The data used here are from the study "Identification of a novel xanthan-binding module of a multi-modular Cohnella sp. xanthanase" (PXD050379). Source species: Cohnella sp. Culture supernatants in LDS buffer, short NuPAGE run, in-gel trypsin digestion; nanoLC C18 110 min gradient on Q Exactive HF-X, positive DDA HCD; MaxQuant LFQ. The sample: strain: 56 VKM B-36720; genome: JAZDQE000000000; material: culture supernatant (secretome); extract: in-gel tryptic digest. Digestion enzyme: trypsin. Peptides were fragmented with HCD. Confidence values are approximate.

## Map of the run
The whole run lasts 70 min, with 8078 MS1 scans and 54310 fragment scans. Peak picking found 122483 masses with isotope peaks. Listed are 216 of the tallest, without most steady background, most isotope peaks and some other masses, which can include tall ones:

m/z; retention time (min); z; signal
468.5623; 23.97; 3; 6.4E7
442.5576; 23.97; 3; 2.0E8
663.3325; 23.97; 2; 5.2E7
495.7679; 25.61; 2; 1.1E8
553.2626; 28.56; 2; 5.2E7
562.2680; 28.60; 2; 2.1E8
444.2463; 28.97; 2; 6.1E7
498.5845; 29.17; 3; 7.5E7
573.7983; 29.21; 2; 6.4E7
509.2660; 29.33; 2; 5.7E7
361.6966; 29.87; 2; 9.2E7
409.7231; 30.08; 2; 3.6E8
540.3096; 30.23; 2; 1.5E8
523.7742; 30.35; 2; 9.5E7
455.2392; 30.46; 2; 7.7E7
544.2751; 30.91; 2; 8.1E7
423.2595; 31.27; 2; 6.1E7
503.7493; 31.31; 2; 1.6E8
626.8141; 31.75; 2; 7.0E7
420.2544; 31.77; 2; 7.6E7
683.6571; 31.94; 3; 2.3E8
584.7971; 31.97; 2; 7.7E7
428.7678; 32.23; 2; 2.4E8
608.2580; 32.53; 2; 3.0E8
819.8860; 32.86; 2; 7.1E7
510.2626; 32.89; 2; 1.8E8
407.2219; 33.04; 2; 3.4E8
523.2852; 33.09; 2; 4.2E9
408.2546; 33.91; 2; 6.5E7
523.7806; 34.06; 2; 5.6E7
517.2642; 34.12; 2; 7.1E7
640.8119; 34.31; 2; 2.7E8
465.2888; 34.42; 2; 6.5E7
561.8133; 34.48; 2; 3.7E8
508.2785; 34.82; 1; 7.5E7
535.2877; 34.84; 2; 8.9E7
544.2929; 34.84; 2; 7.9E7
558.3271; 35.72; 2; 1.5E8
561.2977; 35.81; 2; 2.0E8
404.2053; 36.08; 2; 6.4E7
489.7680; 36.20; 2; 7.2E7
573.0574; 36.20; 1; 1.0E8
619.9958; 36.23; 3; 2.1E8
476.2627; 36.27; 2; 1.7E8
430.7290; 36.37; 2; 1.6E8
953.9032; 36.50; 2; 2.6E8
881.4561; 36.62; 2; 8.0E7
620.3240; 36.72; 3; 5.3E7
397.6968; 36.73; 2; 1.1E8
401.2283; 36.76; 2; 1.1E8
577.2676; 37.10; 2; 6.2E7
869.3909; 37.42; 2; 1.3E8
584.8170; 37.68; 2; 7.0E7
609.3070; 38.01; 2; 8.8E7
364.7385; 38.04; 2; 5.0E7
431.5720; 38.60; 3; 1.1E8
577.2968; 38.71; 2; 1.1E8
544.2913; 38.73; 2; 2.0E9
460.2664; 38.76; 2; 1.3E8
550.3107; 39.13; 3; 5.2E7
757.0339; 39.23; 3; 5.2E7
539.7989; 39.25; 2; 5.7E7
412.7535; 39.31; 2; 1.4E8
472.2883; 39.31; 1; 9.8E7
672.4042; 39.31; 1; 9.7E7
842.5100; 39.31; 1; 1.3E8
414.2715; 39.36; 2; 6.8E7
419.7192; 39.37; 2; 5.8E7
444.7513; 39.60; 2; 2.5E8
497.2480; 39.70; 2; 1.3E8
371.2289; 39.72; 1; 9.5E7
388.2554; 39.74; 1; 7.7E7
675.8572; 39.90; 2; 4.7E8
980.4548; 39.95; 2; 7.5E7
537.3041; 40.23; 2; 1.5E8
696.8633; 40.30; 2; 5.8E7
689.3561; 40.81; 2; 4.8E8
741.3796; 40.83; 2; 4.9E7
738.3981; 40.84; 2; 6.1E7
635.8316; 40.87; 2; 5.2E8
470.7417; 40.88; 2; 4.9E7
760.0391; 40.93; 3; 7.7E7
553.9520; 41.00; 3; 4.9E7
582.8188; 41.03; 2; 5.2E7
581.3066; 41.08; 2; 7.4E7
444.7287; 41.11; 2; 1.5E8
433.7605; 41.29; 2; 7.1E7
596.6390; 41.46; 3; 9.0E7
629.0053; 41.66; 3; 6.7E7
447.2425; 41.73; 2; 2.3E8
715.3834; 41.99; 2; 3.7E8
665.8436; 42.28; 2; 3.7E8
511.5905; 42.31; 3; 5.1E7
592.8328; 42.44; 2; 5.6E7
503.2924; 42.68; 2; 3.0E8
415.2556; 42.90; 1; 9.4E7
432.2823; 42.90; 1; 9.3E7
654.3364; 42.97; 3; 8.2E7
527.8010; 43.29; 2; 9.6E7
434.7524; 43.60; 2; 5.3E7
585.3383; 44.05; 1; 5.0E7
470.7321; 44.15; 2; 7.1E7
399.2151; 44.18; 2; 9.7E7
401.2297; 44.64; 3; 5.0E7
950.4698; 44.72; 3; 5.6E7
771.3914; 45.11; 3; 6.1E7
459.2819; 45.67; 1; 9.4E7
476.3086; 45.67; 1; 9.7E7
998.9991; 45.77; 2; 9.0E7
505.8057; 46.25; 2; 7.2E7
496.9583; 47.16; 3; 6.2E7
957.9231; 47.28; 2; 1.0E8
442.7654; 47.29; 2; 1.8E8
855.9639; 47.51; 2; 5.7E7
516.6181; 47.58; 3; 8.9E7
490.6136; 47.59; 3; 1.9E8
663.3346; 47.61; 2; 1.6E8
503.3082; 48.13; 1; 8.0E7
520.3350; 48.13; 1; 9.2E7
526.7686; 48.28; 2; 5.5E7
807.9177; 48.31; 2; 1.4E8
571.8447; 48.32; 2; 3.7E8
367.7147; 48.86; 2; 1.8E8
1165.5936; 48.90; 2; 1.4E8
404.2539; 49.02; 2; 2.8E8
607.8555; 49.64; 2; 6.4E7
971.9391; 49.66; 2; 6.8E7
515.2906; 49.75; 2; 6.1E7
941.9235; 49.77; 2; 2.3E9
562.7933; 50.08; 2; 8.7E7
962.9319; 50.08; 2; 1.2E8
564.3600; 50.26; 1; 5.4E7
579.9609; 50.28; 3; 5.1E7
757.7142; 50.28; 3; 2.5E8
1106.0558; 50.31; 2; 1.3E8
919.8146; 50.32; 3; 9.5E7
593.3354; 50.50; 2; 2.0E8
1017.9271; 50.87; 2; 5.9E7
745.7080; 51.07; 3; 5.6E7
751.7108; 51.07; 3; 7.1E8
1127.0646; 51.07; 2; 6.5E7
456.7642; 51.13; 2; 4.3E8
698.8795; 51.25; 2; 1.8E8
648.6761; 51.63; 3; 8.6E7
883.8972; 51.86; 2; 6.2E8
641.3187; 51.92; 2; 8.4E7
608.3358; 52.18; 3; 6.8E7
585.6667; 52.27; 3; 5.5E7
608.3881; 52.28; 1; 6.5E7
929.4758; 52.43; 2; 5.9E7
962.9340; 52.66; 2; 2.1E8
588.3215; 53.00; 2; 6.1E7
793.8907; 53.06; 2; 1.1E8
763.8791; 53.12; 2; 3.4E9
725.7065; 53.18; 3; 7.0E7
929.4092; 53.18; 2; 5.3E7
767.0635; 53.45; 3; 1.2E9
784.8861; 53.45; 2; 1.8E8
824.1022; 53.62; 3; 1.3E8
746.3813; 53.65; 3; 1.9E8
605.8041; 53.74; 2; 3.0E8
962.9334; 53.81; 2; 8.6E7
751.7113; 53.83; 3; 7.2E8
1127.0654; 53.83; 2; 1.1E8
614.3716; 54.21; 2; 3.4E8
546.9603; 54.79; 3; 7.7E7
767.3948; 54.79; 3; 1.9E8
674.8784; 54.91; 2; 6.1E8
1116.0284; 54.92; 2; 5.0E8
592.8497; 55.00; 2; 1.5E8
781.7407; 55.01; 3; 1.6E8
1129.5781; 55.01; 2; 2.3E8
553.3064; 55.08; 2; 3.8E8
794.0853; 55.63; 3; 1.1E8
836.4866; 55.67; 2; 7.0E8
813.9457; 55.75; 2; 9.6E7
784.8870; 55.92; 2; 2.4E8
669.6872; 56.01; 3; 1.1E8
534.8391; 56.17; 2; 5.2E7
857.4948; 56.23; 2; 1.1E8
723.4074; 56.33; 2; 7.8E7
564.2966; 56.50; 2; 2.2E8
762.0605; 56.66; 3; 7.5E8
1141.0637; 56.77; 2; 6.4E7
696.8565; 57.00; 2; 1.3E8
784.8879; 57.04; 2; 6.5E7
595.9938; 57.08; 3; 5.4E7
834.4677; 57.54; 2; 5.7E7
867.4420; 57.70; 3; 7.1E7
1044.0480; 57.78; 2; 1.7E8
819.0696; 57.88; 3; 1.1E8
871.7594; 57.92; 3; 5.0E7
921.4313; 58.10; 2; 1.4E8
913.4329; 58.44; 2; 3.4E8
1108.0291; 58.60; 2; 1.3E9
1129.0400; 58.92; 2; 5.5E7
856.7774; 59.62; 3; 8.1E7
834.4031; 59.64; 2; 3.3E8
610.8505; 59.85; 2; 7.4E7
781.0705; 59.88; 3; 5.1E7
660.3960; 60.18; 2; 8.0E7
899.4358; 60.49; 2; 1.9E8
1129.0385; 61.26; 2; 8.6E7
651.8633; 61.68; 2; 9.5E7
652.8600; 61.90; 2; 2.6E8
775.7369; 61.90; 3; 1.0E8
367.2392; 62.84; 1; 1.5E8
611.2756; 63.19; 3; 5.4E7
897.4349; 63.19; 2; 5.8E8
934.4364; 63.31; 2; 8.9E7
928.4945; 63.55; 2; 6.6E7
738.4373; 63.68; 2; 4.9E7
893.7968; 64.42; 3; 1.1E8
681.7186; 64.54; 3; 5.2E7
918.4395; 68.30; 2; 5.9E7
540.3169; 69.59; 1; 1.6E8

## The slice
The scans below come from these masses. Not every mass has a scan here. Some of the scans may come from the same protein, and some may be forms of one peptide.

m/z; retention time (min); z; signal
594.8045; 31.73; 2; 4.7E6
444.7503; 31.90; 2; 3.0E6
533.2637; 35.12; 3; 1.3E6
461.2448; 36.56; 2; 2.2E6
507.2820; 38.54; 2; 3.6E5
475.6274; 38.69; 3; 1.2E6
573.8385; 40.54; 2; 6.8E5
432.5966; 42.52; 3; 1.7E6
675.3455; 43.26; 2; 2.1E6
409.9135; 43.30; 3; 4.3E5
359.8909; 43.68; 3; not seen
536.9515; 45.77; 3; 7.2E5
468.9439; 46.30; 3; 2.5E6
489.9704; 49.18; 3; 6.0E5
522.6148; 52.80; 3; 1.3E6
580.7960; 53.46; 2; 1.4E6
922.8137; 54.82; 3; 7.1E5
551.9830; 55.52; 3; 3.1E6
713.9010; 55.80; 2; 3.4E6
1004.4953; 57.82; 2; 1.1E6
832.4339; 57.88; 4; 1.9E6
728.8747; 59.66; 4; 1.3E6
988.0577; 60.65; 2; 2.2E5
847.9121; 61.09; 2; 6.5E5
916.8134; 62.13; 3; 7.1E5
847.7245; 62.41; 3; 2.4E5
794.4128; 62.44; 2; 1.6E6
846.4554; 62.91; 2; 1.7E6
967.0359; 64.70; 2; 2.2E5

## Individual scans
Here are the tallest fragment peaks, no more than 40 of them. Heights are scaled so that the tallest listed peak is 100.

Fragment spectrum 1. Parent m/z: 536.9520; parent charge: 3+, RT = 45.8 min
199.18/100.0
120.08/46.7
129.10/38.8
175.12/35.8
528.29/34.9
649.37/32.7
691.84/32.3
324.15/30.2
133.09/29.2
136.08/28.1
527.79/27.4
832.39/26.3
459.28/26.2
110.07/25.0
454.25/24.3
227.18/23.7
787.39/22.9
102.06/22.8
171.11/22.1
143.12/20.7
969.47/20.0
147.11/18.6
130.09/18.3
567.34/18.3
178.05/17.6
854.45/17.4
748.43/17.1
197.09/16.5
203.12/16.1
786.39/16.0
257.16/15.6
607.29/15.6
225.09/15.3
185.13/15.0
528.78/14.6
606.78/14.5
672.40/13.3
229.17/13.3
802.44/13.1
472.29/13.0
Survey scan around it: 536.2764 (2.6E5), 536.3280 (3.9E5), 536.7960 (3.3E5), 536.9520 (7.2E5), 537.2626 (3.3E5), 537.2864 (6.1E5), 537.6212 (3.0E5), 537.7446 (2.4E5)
Best hit: LIGLDQDDTALAHAR
Confidence: 99%
Could also be: none found
Annotation: immonium H (110.07), y1 (175.12), a2 (199.18), b2 (227.18), y4 (454.25), y5 (567.34), y11(2+) (606.78), y11(2+) 13C (607.29), y13(2+) (691.84), y8 (854.45), y9 (969.47)

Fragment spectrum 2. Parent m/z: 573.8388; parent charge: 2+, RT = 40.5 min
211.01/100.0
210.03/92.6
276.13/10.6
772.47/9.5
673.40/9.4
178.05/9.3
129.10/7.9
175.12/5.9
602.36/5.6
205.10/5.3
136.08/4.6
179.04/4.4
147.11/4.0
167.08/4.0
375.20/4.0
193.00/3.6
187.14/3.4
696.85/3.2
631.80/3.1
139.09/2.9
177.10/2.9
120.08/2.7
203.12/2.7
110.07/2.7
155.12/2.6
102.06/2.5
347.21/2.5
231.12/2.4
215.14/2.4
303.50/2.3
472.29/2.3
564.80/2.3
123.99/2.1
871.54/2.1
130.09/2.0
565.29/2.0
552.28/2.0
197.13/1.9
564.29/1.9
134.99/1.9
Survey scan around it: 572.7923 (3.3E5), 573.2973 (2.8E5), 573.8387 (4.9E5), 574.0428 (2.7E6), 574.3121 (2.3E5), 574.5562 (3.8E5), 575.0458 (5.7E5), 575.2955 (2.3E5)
Best hit: GFAVVAGEIRK
Confidence: 99%
Could also be: none found
Annotation: immonium E (102.06), immonium F (120.08), y1-H2O (129.10), y1-NH3 (130.09), y1 (147.11), a2 (177.10), b2 (205.10), b3 (276.13), a4 (347.21), b4 (375.20), y5 (602.36), y6 (673.40), y7 (772.47), y8 (871.54)

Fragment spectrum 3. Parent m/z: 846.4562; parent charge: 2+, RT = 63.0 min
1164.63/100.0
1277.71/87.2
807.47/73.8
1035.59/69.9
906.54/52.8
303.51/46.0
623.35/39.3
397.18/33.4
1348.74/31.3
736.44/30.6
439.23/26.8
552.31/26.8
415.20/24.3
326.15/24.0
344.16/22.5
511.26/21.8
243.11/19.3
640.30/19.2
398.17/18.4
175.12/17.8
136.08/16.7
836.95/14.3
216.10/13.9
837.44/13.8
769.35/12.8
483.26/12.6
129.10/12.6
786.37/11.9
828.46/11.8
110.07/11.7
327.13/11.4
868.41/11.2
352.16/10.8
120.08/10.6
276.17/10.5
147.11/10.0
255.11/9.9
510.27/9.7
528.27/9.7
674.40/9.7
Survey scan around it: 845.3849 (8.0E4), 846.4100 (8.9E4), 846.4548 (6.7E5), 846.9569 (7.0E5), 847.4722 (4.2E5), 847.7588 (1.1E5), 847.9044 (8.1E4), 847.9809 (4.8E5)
Best hit: AGNTALEEVALALYTR
Confidence: 99%
Could also be: none found
Annotation: immonium Y (136.08), y1 (175.12), internal-NT (216.10), b3 (243.11), y2 (276.17), b4-H2O (326.15), b4-NH3 (327.13), b4 (344.16), b5-H2O (397.18), b5-NH3 (398.17), b5 (415.20), y3 (439.23), b6-H2O (510.27), b6-NH3 (511.26), b6 (528.27), y4 (552.31), y5 (623.35), b7-NH3 (640.30), y6 (736.44), b8-NH3 (769.35), b8 (786.37), y7 (807.47), b9-NH3 (868.41), y8 (906.54), y9 (1035.59), y10 (1164.63), y11 (1277.71)

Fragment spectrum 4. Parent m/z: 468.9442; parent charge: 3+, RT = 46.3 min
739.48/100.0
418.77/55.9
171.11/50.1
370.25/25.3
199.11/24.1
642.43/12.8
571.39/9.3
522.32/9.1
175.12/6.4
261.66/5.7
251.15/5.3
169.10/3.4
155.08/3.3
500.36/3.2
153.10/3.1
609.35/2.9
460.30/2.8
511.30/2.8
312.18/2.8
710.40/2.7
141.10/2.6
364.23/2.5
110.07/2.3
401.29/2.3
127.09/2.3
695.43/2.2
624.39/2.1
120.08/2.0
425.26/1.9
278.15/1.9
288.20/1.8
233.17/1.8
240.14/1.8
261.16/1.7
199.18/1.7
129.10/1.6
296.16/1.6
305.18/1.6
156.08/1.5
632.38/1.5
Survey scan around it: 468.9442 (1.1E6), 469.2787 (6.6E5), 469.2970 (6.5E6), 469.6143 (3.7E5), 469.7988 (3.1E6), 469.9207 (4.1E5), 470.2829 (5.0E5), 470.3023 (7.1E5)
Best hit: IHIFLATSPIHR
Confidence: 90%
Could also be: none found
Annotation: immonium H (110.07), immonium F (120.08), y1 (175.12), b2 (251.15), y4(2+) (261.66), y5(2+) (305.18), y2 (312.18), b3 (364.23), y3 (425.26), b4 (511.30), y4 (522.32), y5 (609.35), b5 (624.39), b6 (695.43), y6 (710.40)

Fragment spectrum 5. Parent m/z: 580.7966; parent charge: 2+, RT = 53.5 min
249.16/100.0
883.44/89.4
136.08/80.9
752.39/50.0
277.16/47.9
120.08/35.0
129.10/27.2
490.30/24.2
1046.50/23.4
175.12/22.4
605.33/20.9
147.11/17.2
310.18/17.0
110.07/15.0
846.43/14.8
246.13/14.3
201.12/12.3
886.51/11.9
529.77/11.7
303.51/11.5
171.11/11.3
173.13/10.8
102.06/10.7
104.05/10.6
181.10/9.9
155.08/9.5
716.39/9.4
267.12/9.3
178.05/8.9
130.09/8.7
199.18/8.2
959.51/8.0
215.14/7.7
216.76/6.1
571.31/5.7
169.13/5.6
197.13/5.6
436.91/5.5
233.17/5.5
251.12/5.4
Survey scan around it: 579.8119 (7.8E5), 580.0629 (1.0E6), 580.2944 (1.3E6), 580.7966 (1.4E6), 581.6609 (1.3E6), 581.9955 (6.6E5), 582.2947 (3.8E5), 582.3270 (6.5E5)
Best hit: IYMFDTTLR at M+1
Confidence: 99%
Could also be: none found
Annotation: immonium M (104.05), immonium F (120.08), immonium Y (136.08), y1 (175.12), internal-TL-H2O (197.13), internal-TL (215.14), a2 (249.16), b2 (277.16), y4 (490.30), y5 (605.33), y6 (752.39), y7 (883.44), y8 (1046.50)

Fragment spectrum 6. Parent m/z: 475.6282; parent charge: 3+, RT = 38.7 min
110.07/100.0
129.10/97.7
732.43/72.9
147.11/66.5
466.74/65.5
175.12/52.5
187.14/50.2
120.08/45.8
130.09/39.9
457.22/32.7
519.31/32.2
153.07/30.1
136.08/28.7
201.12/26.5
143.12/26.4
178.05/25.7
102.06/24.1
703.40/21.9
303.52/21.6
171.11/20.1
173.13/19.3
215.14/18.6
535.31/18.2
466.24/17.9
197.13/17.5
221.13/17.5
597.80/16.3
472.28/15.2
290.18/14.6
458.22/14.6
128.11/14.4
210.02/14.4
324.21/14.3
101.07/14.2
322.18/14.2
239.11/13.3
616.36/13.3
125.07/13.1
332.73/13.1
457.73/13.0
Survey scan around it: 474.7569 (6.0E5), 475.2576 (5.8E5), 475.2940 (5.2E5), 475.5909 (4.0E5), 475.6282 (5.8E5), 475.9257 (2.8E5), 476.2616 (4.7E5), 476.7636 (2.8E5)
Best hit: KLLHSIGGVTGTLK at M+1
Confidence: 90%
Could also be: none found
Annotation: immonium H (110.07), y1-H2O (129.10), y1-NH3 (130.09), y1 (147.11), y4-NH3(2+) (201.12), b5(2+) (290.18), y5 (519.31), y11(2+) (535.31), y8 (732.43)

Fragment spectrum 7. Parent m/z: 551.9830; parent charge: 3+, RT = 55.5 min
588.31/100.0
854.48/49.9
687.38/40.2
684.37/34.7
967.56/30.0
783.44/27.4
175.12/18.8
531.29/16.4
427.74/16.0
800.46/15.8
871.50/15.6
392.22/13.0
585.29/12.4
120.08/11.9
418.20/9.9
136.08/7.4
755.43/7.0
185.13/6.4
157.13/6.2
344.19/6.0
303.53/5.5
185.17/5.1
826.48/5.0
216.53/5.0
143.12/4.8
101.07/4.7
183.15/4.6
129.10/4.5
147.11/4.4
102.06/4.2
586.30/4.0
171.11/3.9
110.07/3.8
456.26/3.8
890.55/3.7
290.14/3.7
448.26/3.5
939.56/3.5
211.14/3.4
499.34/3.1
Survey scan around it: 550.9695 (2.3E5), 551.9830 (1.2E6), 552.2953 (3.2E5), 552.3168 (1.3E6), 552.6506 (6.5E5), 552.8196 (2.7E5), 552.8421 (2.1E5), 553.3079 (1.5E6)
Best hit: ARIDEVVALVGLQDR
Confidence: 99%
Could also be: none found
Annotation: immonium Q (101.07), immonium E (102.06), internal-VA-CO (143.12), internal-AL-CO (157.13), internal-VA (171.11), y1 (175.12), internal-AL (185.13), y2 (290.14), y6(2+) (344.19), b7(2+) (392.22), y3 (418.20), b8(2+) (427.74), b4 (456.26), y4 (531.29), y5 (588.31), b6 (684.37), y6 (687.38), b7 (783.44), y7 (800.46), a8 (826.48), b8 (854.48), y8 (871.50), a9 (939.56), b9 (967.56)

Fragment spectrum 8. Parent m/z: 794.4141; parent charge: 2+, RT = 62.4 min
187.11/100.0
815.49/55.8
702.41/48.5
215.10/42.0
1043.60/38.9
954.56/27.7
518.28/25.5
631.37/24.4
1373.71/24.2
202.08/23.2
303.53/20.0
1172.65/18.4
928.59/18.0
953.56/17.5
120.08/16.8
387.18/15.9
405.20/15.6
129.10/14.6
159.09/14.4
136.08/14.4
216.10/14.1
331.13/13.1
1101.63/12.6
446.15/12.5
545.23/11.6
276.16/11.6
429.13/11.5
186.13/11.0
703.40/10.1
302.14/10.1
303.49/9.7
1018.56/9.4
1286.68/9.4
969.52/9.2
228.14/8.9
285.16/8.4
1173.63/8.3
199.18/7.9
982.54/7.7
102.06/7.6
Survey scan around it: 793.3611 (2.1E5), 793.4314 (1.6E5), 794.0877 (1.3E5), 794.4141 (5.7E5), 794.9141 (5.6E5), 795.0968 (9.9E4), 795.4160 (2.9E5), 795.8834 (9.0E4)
Best hit: DVSNEDILALLEEK
Confidence: 99%
Could also be: none found
Annotation: immonium E (102.06), y1-H2O (129.10), a2 (187.11), internal-SN (202.08), b2 (215.10), y2 (276.16), b3 (302.14), internal-SNE (331.13), y3 (405.20), internal-SNED (446.15), y4 (518.28), b5 (545.23), y5 (631.37), y6 (702.41), y7 (815.49), y8 (928.59), y9 (1043.60), y10 (1172.65), y11 (1286.68), y12 (1373.71)

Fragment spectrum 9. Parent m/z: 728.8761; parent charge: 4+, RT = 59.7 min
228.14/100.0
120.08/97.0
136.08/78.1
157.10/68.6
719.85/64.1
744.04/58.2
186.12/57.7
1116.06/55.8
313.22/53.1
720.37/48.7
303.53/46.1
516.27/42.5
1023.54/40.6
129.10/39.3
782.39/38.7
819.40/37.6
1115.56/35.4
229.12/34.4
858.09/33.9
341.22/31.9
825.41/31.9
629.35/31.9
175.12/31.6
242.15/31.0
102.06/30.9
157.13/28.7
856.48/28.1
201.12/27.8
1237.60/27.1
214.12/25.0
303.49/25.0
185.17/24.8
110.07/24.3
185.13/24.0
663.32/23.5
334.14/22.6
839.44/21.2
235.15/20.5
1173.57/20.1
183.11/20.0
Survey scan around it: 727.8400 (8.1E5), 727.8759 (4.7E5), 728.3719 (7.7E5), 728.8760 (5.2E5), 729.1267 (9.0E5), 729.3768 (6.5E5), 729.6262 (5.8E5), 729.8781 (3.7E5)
Best hit: VGAIVENPEMYKYLTGYQNLIHFGR
Confidence: 90%
Could also be: none found
Annotation: immonium E (102.06), immonium H (110.07), immonium F (120.08), a2 (129.10), immonium Y (136.08), b2 (157.10), internal-AI-CO (157.13), y1 (175.12), internal-AI (185.13), internal-VE-CO (201.12), b3 (228.14), internal-VE (229.12), internal-GAI (242.15), a4 (313.22), b4 (341.22), y4 (516.27), y5 (629.35), y18(3+) (744.04), y13-H2O(2+) (782.39), y7-NH3 (839.44), y7 (856.48), y21(3+) (858.09), y18(2+) (1115.56), y18(2+) 13C (1116.06)

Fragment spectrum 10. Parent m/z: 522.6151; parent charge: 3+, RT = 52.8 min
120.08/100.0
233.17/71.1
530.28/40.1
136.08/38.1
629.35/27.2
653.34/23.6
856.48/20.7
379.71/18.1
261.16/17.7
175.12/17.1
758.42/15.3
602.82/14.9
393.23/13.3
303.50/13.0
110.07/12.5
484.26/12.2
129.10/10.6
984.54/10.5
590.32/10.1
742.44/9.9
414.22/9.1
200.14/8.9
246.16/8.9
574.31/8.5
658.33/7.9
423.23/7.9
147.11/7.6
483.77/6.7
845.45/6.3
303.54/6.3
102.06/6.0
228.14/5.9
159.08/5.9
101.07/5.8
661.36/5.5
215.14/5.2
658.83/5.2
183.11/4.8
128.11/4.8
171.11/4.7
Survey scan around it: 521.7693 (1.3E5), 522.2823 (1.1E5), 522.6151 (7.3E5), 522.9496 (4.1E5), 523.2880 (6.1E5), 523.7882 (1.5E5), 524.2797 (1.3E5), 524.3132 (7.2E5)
Best hit: FLTGYQNLVHFAR
Confidence: 99%
Could also be: none found
Annotation: immonium Q (101.07), immonium H (110.07), immonium F (120.08), immonium Y (136.08), internal-TG (159.08), y1 (175.12), internal-NL-CO (200.14), internal-LT (215.14), internal-NL (228.14), a2 (233.17), y2 (246.16), b2 (261.16), y3 (393.23), y8-NH3(2+) (484.26), y4 (530.28), y9(2+) (574.31), y10(2+) (602.82), y5 (629.35), y11(2+) (653.34), y6 (742.44), y7 (856.48), y8 (984.54)
Probable co-eluting peptide: LSSPATLNSR (2+), giving y5 (590.32), y6 (661.36), y7 (758.42), y8 (845.45)

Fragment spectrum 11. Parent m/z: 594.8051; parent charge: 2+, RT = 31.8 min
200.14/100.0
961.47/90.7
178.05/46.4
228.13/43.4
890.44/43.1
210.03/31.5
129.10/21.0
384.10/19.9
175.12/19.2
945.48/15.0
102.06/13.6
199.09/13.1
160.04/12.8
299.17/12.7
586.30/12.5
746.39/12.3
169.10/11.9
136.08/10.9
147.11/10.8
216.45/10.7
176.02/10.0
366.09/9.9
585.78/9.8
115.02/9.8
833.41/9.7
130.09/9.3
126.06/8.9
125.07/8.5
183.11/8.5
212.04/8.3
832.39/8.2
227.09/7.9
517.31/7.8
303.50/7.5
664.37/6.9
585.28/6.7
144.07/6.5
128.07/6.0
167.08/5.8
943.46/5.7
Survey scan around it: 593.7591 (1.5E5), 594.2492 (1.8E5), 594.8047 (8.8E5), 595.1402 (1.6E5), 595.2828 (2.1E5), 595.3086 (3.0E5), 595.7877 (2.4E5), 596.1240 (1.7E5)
Best hit: NIAGSGGDLTQR
Confidence: 99%
Could also be: none found
Annotation: y1 (175.12), a2 (200.14), b2 (228.13), b3 (299.17), y4 (517.31), parent-NH3(2+) (586.30), y7 (746.39), y8 (833.41), y9 (890.44), y10-H2O (943.46), y10 (961.47)

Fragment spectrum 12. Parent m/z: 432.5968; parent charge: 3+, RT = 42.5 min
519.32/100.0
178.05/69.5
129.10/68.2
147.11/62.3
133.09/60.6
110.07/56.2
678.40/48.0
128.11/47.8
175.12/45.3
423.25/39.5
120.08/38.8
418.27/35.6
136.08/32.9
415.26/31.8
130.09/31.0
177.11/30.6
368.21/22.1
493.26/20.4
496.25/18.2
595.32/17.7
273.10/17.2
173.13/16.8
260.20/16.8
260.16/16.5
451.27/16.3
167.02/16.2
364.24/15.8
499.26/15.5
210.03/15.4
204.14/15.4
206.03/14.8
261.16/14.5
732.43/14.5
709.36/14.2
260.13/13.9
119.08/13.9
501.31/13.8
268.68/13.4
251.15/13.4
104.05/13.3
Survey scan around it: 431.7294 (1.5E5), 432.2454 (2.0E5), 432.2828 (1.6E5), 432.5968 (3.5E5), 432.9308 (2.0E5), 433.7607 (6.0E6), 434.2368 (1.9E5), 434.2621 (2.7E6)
Best hit: LLHSIGGVTGTLK
Confidence: 99%
Could also be: none found
Annotation: immonium H (110.07), y1-H2O (129.10), y1-NH3 (130.09), y1 (147.11), internal-LH (251.15), internal-TGT (260.13), y5(2+) (260.16), y2 (260.20), b3 (364.24), y4 (418.27), b4 (451.27), y5-H2O (501.31), y5 (519.32), b7 (678.40), y8 (732.43)

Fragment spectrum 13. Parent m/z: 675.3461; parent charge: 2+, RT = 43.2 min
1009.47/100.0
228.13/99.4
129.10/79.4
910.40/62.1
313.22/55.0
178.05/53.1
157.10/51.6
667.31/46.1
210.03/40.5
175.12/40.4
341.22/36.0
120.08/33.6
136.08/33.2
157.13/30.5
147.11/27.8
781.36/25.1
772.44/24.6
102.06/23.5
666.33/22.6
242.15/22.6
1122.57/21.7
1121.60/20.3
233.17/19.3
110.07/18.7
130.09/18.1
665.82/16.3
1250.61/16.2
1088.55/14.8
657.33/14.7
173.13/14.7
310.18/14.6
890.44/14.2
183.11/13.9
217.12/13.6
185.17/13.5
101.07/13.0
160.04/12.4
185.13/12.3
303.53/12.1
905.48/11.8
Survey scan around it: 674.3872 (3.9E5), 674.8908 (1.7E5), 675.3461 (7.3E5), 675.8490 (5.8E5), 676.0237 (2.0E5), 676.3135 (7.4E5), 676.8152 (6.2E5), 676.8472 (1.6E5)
Against scan 9, the neutral mass is about 1562.80 Da lighter. Recurring here: scan 9's b2, b3 and b4.
Best hit: VGAIVENPEMYK
Confidence: 99%
Could also be: none found
Annotation: immonium E (102.06), a2 (129.10), y1-NH3 (130.09), immonium Y (136.08), y1 (147.11), b2 (157.10), internal-AI-CO (157.13), internal-AI (185.13), b3 (228.13), internal-GAI (242.15), y2 (310.18), a4 (313.22), b4 (341.22), parent-H2O(2+) (666.33), y5 (667.31), y6 (781.36), y7 (910.40), y8 (1009.47), y11 (1250.61)

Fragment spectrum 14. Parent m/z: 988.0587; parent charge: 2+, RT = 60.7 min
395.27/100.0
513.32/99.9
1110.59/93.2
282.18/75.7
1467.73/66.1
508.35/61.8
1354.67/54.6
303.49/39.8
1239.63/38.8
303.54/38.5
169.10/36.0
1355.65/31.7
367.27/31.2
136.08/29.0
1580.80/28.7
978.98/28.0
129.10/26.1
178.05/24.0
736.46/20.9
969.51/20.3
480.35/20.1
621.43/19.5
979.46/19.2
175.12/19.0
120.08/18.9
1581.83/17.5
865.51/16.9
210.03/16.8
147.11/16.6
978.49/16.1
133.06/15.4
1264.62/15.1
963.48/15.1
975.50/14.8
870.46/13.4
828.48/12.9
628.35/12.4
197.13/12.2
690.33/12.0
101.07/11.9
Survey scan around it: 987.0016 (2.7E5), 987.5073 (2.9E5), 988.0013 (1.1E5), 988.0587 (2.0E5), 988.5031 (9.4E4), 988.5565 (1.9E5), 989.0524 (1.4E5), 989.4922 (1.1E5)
Best hit: PALLILDEPTNGLDPAGIR
Confidence: 99%
Could also be: none found
Annotation: b2 (169.10), y1 (175.12), b3 (282.18), a4 (367.27), b4 (395.27), a5 (480.35), b5 (508.35), y5 (513.32), b6 (621.43), y6 (628.35), b7 (736.46), b8 (865.51), y11 (1110.59), y12 (1239.63), y13 (1354.67), y14 (1467.73), y15 (1580.80)

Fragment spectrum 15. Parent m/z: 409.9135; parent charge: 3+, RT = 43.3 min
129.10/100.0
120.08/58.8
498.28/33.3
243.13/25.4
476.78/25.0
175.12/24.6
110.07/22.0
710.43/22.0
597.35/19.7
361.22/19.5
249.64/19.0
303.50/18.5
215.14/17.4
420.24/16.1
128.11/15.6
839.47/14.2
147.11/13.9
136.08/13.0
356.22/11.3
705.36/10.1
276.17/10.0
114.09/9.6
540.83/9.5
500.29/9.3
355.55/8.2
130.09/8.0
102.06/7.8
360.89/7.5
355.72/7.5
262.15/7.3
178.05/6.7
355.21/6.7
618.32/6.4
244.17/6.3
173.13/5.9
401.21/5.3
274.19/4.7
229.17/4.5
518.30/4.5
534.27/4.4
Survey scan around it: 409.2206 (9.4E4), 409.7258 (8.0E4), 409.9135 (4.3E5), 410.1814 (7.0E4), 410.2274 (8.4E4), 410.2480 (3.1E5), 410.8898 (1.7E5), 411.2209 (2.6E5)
Best hit: FKIEIVHVSR
Confidence: 99%
Could also be: none found
Annotation: immonium E (102.06), immonium H (110.07), immonium F (120.08), y1 (175.12), internal-IE-CO (215.14), internal-IE (243.13), y4(2+) (249.64), y2 (262.15), b2 (276.17), y6(2+) (355.72), internal-IEI (356.22), y9(3+) (360.89), y3 (361.22), y7(2+) (420.24), y8(2+) (476.78), y4 (498.28), b4-H2O (500.29), b4 (518.30), y9(2+) (540.83), y5 (597.35), y6 (710.43), y7 (839.47)

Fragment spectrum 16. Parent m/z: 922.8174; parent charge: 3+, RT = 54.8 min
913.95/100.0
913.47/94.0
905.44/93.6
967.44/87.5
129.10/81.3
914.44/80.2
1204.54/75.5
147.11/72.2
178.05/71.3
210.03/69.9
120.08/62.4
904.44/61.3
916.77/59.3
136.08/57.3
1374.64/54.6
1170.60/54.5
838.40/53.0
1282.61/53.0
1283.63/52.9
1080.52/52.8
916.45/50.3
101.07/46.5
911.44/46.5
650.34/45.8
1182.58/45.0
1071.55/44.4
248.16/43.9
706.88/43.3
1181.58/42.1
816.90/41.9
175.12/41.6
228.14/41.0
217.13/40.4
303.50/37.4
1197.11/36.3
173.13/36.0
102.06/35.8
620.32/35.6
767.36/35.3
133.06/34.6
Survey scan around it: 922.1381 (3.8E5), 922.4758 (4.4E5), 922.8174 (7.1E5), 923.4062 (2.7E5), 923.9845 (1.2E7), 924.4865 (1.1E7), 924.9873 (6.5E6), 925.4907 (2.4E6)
Best hit: KLADQTQQSAVQIATTLEAM(ox)SGDITK at M+2
Confidence: 80%
Could also be: KLADQTQQSAVQ(deam)IATTLEAM(ox)SGDITK at M+1 (5%)
Annotation for the first candidate: immonium Q (101.07), immonium E (102.06), y1-H2O (129.10), y1 (147.11), y2 (248.16), y6 (620.32), y7 (767.36), y8 (838.40), b8 (913.47), parent-NH3(3+) (916.45), y9 (967.44), b10 (1071.55), y10 (1080.52), b11 (1170.60), y11 (1181.58), y11 13C (1182.58), y12 (1282.61)

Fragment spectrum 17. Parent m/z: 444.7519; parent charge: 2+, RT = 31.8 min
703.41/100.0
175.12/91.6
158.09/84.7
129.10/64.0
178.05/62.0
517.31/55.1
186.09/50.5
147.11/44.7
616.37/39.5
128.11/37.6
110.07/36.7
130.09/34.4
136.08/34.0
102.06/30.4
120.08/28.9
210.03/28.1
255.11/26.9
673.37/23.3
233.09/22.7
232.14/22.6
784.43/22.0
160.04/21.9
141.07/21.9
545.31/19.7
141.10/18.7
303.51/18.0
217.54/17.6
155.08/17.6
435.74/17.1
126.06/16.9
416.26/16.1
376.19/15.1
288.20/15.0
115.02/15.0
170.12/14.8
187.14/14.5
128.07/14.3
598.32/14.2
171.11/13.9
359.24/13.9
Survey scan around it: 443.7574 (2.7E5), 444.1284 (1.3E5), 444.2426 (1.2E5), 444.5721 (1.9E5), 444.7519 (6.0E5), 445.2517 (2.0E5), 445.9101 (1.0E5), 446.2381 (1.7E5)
Best hit: NASVTGLAR
Confidence: 99%
Could also be: none found
Annotation: a2 (158.09), y1 (175.12), b2 (186.09), b3-H2O (255.11), y3 (359.24), y4 (416.26), parent-H2O(2+) (435.74), y5 (517.31), y6 (616.37), y7 (703.41)

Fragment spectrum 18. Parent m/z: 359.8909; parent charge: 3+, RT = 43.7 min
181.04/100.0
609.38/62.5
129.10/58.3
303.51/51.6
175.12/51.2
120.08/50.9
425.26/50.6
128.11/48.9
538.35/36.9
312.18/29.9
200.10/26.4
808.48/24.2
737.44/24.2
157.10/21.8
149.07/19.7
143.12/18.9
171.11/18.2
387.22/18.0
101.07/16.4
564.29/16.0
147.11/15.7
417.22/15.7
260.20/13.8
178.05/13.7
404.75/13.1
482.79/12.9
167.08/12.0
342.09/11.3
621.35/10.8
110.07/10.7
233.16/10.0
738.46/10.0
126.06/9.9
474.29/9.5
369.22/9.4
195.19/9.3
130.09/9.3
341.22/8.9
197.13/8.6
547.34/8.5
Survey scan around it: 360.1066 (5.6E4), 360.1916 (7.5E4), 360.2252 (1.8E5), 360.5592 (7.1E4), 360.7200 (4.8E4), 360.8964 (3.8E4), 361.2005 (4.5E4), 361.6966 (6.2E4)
Best hit: LGVAQAILHR
Confidence: 99%
Could also be: none found
Annotation: immonium Q (101.07), immonium H (110.07), a2 (143.12), b2 (171.11), y1 (175.12), y2 (312.18), b4 (341.22), y6(2+) (369.22), y7(2+) (404.75), y3 (425.26), y9(2+) (482.79), y4 (538.35), y5 (609.38), y6 (737.44), y7 (808.48)

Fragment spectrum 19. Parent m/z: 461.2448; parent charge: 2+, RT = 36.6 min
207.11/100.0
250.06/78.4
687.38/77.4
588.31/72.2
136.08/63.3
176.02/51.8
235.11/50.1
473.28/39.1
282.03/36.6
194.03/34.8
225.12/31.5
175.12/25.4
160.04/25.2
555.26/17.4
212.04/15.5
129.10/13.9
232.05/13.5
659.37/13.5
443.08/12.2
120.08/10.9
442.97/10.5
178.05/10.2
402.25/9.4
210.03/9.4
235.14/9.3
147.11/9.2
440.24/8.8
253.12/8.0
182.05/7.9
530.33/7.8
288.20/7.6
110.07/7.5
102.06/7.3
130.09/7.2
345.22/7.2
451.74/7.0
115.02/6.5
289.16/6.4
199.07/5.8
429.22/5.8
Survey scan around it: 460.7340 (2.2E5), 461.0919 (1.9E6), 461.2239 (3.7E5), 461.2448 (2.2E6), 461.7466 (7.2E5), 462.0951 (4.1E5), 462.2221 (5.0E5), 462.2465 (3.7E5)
Best hit: AYVDALNR
Confidence: 99%
Could also be: none found
Annotation: immonium Y (136.08), y1 (175.12), a2 (207.11), b2 (235.11), y2 (289.16), y3 (402.25), y4 (473.28), y5 (588.31), y6 (687.38)

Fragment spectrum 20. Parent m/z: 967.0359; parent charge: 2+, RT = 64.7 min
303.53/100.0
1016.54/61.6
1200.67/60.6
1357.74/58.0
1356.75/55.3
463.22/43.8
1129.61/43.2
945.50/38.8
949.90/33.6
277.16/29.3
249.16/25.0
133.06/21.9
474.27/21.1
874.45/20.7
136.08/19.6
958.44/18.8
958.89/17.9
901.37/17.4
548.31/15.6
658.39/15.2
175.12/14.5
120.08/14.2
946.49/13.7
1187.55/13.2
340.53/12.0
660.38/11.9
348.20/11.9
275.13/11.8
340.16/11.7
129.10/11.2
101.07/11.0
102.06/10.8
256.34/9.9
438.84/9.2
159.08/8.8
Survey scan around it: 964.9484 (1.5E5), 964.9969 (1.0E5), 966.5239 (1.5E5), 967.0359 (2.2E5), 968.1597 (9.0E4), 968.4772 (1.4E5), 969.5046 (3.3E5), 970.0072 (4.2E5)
Best hit: YLADIGIAVAATDALGIER at M+1
Confidence: 99%
Could also be: none found
Annotation: immonium E (102.06), immonium Y (136.08), y1 (175.12), a2 (249.16), b2 (277.16), b3 (348.20), b4 (463.22), y4 (474.27), y6 (658.39), y8 (874.45), y9 (945.50), y10 (1016.54), y14 (1356.75)

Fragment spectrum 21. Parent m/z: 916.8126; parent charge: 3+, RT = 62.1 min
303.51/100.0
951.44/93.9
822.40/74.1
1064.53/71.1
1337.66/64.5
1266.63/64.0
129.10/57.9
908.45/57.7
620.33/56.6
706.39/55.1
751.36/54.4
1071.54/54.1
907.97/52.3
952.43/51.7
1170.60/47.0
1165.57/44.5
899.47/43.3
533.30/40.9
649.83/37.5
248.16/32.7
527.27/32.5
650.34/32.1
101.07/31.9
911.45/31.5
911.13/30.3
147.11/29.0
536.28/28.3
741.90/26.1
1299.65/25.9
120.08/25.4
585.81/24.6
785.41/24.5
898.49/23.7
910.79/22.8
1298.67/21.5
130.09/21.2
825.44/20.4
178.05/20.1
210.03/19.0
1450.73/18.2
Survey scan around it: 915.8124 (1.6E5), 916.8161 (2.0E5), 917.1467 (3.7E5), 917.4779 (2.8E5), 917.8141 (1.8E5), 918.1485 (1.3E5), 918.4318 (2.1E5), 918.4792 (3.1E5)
Best hit: KLADQTQQSAVQIATTLEAMSGDITK
Confidence: 99%
Could also be: none found
Annotation: immonium Q (101.07), y1-H2O (129.10), y1-NH3 (130.09), y1 (147.11), y2 (248.16), b10-H2O(2+) (527.27), y5 (533.30), b10(2+) (536.28), b11(2+) (585.81), y6 (620.33), b12(2+) (649.83), b13(2+) (706.39), b14(2+) (741.90), y7 (751.36), b7 (785.41), y8 (822.40), b17(2+) (899.47), parent-NH3(3+) (911.13), y9 (951.44), y10 (1064.53), b10 (1071.54), y11 (1165.57), b11 (1170.60), y12 (1266.63), b12 (1298.67), y13 (1337.66), y14 (1450.73)

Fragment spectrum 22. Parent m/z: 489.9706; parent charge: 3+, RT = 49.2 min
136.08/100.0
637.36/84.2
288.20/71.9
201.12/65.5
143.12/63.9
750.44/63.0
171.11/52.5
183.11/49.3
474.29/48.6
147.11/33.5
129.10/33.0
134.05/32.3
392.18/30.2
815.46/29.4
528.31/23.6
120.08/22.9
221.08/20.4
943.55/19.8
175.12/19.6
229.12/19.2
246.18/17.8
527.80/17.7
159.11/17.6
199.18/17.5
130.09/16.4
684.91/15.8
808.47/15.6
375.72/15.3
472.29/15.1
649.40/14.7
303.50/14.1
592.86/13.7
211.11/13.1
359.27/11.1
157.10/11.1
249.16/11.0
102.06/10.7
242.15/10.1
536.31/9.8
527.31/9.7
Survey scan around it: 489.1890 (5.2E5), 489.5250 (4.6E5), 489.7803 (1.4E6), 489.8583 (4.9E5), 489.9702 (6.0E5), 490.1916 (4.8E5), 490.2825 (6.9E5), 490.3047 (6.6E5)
Best hit: VAIIQKGELIDIR
Confidence: 99%
Could also be: none found
Annotation: immonium E (102.06), a2 (143.12), b2 (171.11), y1 (175.12), y2 (288.20), y8(2+) (472.29), y9-H2O(2+) (527.31), y9-NH3(2+) (527.80), y9(2+) (536.31), y10(2+) (592.86), y11(2+) (649.40), y12(2+) (684.91), y7 (815.46), y8 (943.55)

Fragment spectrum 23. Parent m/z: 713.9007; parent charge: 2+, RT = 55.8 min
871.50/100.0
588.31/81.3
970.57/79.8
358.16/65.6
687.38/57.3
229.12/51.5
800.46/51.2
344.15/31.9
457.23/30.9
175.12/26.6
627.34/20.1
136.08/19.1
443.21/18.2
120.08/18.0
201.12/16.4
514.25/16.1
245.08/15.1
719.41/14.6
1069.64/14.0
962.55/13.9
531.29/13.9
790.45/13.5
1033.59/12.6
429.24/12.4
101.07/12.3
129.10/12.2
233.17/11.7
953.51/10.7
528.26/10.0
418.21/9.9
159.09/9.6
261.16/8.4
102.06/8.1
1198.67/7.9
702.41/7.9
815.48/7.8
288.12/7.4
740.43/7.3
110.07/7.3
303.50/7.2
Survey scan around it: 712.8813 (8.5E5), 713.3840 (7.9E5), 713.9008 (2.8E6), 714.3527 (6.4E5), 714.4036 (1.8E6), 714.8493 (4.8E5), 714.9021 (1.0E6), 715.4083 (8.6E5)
Relative to scan 7, this peptide measures about 227.14 Da lighter. Shared peaks include that scan's y1, y3, y4, y5, y6, y7 and y8. Shifted by that mass: scan 7's b4 to 229.12 (b2 here), b6 to 457.23 (b4 here), b8 to 627.34 (b6 here).
Best hit: IDEVVALVGLQDR
Confidence: 99%
Could also be: none found
Annotation: immonium Q (101.07), immonium E (102.06), y1 (175.12), a2 (201.12), b2 (229.12), internal-DE (245.08), internal-DEV (344.15), b3 (358.16), y3 (418.21), internal-DEVV (443.21), b4 (457.23), y4 (531.29), y5 (588.31), b6 (627.34), y6 (687.38), y7 (800.46), y8 (871.50), y9 (970.57), y10 (1069.64), y11 (1198.67)

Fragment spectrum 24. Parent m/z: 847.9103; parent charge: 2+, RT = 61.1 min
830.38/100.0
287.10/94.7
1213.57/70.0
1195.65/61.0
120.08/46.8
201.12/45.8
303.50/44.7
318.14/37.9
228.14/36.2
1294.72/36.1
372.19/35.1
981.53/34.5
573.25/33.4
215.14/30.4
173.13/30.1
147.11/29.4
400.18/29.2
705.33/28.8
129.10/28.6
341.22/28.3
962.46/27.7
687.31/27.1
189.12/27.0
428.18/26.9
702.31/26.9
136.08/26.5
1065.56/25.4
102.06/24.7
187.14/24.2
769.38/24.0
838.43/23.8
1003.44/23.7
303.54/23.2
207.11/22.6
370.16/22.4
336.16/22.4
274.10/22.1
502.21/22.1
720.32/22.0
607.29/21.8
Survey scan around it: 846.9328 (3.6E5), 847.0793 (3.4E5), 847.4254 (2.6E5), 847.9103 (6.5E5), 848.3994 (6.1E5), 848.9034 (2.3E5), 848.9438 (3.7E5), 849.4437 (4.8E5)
Best hit: SLEDQFLEVTGGETIG
Confidence: 90%
Could also be: none found
Annotation: immonium E (102.06), immonium F (120.08), a2 (173.13), y2 (189.12), b2 (201.12), b5 (573.25), b6-H2O (702.31), b6 (720.32), b8 (962.46)

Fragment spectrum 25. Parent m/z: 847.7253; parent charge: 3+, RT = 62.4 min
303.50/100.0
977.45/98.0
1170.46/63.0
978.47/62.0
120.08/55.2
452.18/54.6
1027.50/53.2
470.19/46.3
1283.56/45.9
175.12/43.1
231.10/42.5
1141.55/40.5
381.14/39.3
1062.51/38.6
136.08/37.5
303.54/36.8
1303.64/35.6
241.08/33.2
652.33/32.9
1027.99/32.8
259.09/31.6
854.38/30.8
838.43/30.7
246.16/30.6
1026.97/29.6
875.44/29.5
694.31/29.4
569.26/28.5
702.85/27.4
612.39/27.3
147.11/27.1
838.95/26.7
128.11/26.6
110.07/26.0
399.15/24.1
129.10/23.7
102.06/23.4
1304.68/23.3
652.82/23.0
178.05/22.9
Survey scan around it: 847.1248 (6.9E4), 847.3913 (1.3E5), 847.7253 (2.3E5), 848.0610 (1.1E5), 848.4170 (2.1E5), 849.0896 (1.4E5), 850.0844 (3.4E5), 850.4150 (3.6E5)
Best hit: EEGTAVFVSSHLLSEMELMC(cam)DR at M+1
Confidence: 90%
Could also be: none found
Annotation: a1 (102.06), immonium H (110.07), immonium F (120.08), y1 (175.12), a2 (231.10), b2-H2O (241.08), b2 (259.09), b4-H2O (399.15), b5-H2O (470.19), b6-H2O (569.26), y5 (694.31), y14(2+) (854.38), y16(2+) (977.45), y17(2+) (1026.97), y18(2+) (1062.51), y20(2+) (1141.55), y9 (1170.46), y10 (1283.56)

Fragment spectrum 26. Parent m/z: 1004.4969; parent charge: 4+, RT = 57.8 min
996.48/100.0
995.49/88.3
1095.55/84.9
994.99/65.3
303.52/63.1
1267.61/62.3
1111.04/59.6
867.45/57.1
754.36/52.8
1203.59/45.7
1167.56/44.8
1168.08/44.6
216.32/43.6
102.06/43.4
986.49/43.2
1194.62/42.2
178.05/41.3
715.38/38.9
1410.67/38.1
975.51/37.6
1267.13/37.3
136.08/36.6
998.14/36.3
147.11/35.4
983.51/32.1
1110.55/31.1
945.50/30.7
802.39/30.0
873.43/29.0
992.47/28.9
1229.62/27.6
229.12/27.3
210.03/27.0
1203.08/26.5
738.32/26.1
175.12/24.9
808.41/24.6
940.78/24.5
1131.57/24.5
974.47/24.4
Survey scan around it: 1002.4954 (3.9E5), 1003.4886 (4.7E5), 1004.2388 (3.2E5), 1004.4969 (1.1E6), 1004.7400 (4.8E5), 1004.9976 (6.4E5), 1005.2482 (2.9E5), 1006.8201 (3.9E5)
Best hit: TPAGIGSHTAEGNGSVDAIYHAINAQTGEVVELDDYTIK at M+1
Confidence: 90%
Could also be: none found
Annotation: immonium E (102.06), immonium Y (136.08), y1 (147.11), internal-EV (229.12), y6 (754.36), b25(3+) (802.39), y7 (867.45), b29(3+) (940.78), y17-H2O(2+) (945.50), y8 (996.48), y28(3+) (998.14), y9 (1095.55), b23(2+) (1110.55), y20-NH3(2+) (1131.57), b24(2+) (1167.56), y10 (1194.62), b25(2+) (1203.08), b25(2+) 13C (1203.59), b29(2+) (1410.67)

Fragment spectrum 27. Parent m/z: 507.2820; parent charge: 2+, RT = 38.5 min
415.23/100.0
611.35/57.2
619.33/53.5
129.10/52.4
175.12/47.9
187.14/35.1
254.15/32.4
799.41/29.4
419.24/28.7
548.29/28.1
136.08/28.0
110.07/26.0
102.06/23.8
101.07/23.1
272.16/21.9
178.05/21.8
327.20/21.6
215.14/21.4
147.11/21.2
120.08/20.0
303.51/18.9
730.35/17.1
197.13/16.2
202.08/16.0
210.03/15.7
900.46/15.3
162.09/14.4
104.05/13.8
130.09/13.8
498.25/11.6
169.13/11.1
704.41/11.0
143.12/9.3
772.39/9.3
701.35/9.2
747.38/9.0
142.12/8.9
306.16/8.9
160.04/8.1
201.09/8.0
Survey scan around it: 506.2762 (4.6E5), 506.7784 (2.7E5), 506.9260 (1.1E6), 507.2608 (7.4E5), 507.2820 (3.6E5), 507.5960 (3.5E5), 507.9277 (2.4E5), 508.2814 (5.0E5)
Best hit: LTGMPVPGNK
Confidence: 90%
Could also be: none found
Annotation: immonium M (104.05), y1-H2O (129.10), y1-NH3 (130.09), y1 (147.11), a2 (187.14), b2-H2O (197.13), b2 (215.14), b3-H2O (254.15), b3 (272.16), y4 (415.23), y6 (611.35), y8 (799.41), y9 (900.46)

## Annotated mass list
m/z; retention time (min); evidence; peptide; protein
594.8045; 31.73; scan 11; NIAGSGGDLTQR; Methyl-accepting chemotaxis protein (A0ABT6TBR0)
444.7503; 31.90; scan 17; NASVTGLAR; leuA
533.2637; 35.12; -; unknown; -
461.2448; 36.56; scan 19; AYVDALNR; leuA
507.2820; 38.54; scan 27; LTGMPVPGNK; leuA
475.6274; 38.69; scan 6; KLLHSIGGVTGTLK at M+1; Methyl-accepting chemotaxis protein (A0ABT6TBR0)
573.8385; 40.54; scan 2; GFAVVAGEIRK; Methyl-accepting chemotaxis protein (A0ABT6TBR0)
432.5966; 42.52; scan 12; LLHSIGGVTGTLK; Methyl-accepting chemotaxis protein (A0ABT6TBR0)
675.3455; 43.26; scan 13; VGAIVENPEMYK; ABC transporter ATP-binding protein (A0ABT6TBI4)
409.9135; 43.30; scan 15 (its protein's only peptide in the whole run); FKIEIVHVSR; spoIVB (rests on one peptide)
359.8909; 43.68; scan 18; LGVAQAILHR; ABC transporter ATP-binding protein (A0ABT6TBI4)
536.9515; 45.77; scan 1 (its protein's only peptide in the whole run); LIGLDQDDTALAHAR; rsmH (rests on one peptide)
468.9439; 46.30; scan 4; IHIFLATSPIHR; leuA
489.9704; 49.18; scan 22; VAIIQKGELIDIR; ABC transporter ATP-binding protein (A0ABT6TBI4)
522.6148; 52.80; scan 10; FLTGYQNLVHFAR; a variant or close relative of ABC transporter ATP-binding protein (A0ABT6TBI4)
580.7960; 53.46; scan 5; IYMFDTTLR at M+1; leuA
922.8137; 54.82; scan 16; KLADQTQQSAVQIATTLEAM(ox)SGDITK at M+2 (uncertain); Methyl-accepting chemotaxis protein (A0ABT6TBR0)
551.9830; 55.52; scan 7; ARIDEVVALVGLQDR; ABC transporter ATP-binding protein (A0ABT6TBI4)
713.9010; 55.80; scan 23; IDEVVALVGLQDR; ABC transporter ATP-binding protein (A0ABT6TBI4)
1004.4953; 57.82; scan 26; TPAGIGSHTAEGNGSVDAIYHAINAQTGEVVELDDYTIK at M+1; leuA
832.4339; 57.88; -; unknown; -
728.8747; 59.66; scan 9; VGAIVENPEMYKYLTGYQNLIHFGR; ABC transporter ATP-binding protein (A0ABT6TBI4)
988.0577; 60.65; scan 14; PALLILDEPTNGLDPAGIR; ABC transporter ATP-binding protein (A0ABT6TBI4)
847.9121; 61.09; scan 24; SLEDQFLEVTGGETIG; ABC transporter ATP-binding protein (A0ABT6TBI4)
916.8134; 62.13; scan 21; KLADQTQQSAVQIATTLEAMSGDITK; Methyl-accepting chemotaxis protein (A0ABT6TBR0)
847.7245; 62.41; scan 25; EEGTAVFVSSHLLSEMELMC(cam)DR at M+1; ABC transporter ATP-binding protein (A0ABT6TBI4)
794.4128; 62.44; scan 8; DVSNEDILALLEEK; leuA
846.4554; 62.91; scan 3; AGNTALEEVALALYTR; leuA
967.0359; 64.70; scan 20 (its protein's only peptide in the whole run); YLADIGIAVAATDALGIER at M+1; Cyclase family protein (A0ABT6TKZ6) (rests on one peptide)

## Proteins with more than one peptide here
- Scans 2, 6, 11, 12, 16 and 21: 5 peptides of Methyl-accepting chemotaxis protein (KB449_04490, A0ABT6TBR0, Cohnella hashimotonis). These scans cover residues 67-92 and 275-310 of its 425 residues.
- Scans 3, 4, 5, 8, 17, 19, 26 and 27: 8 peptides of 2-isopropylmalate synthase (leuA, A0ABT6TLH5, Cohnella hashimotonis). These scans cover residues 4-12, 66-74, 95-106, 235-250, 275-284, 369-382, 413-451 and 490-497 of its 518 residues.
- Scans 7, 9, 10, 13, 14, 18, 22, 23, 24 and 25: 10 peptides of ABC transporter ATP-binding protein (KB449_04345, A0ABT6TBI4, Cohnella hashimotonis) or of its close relatives.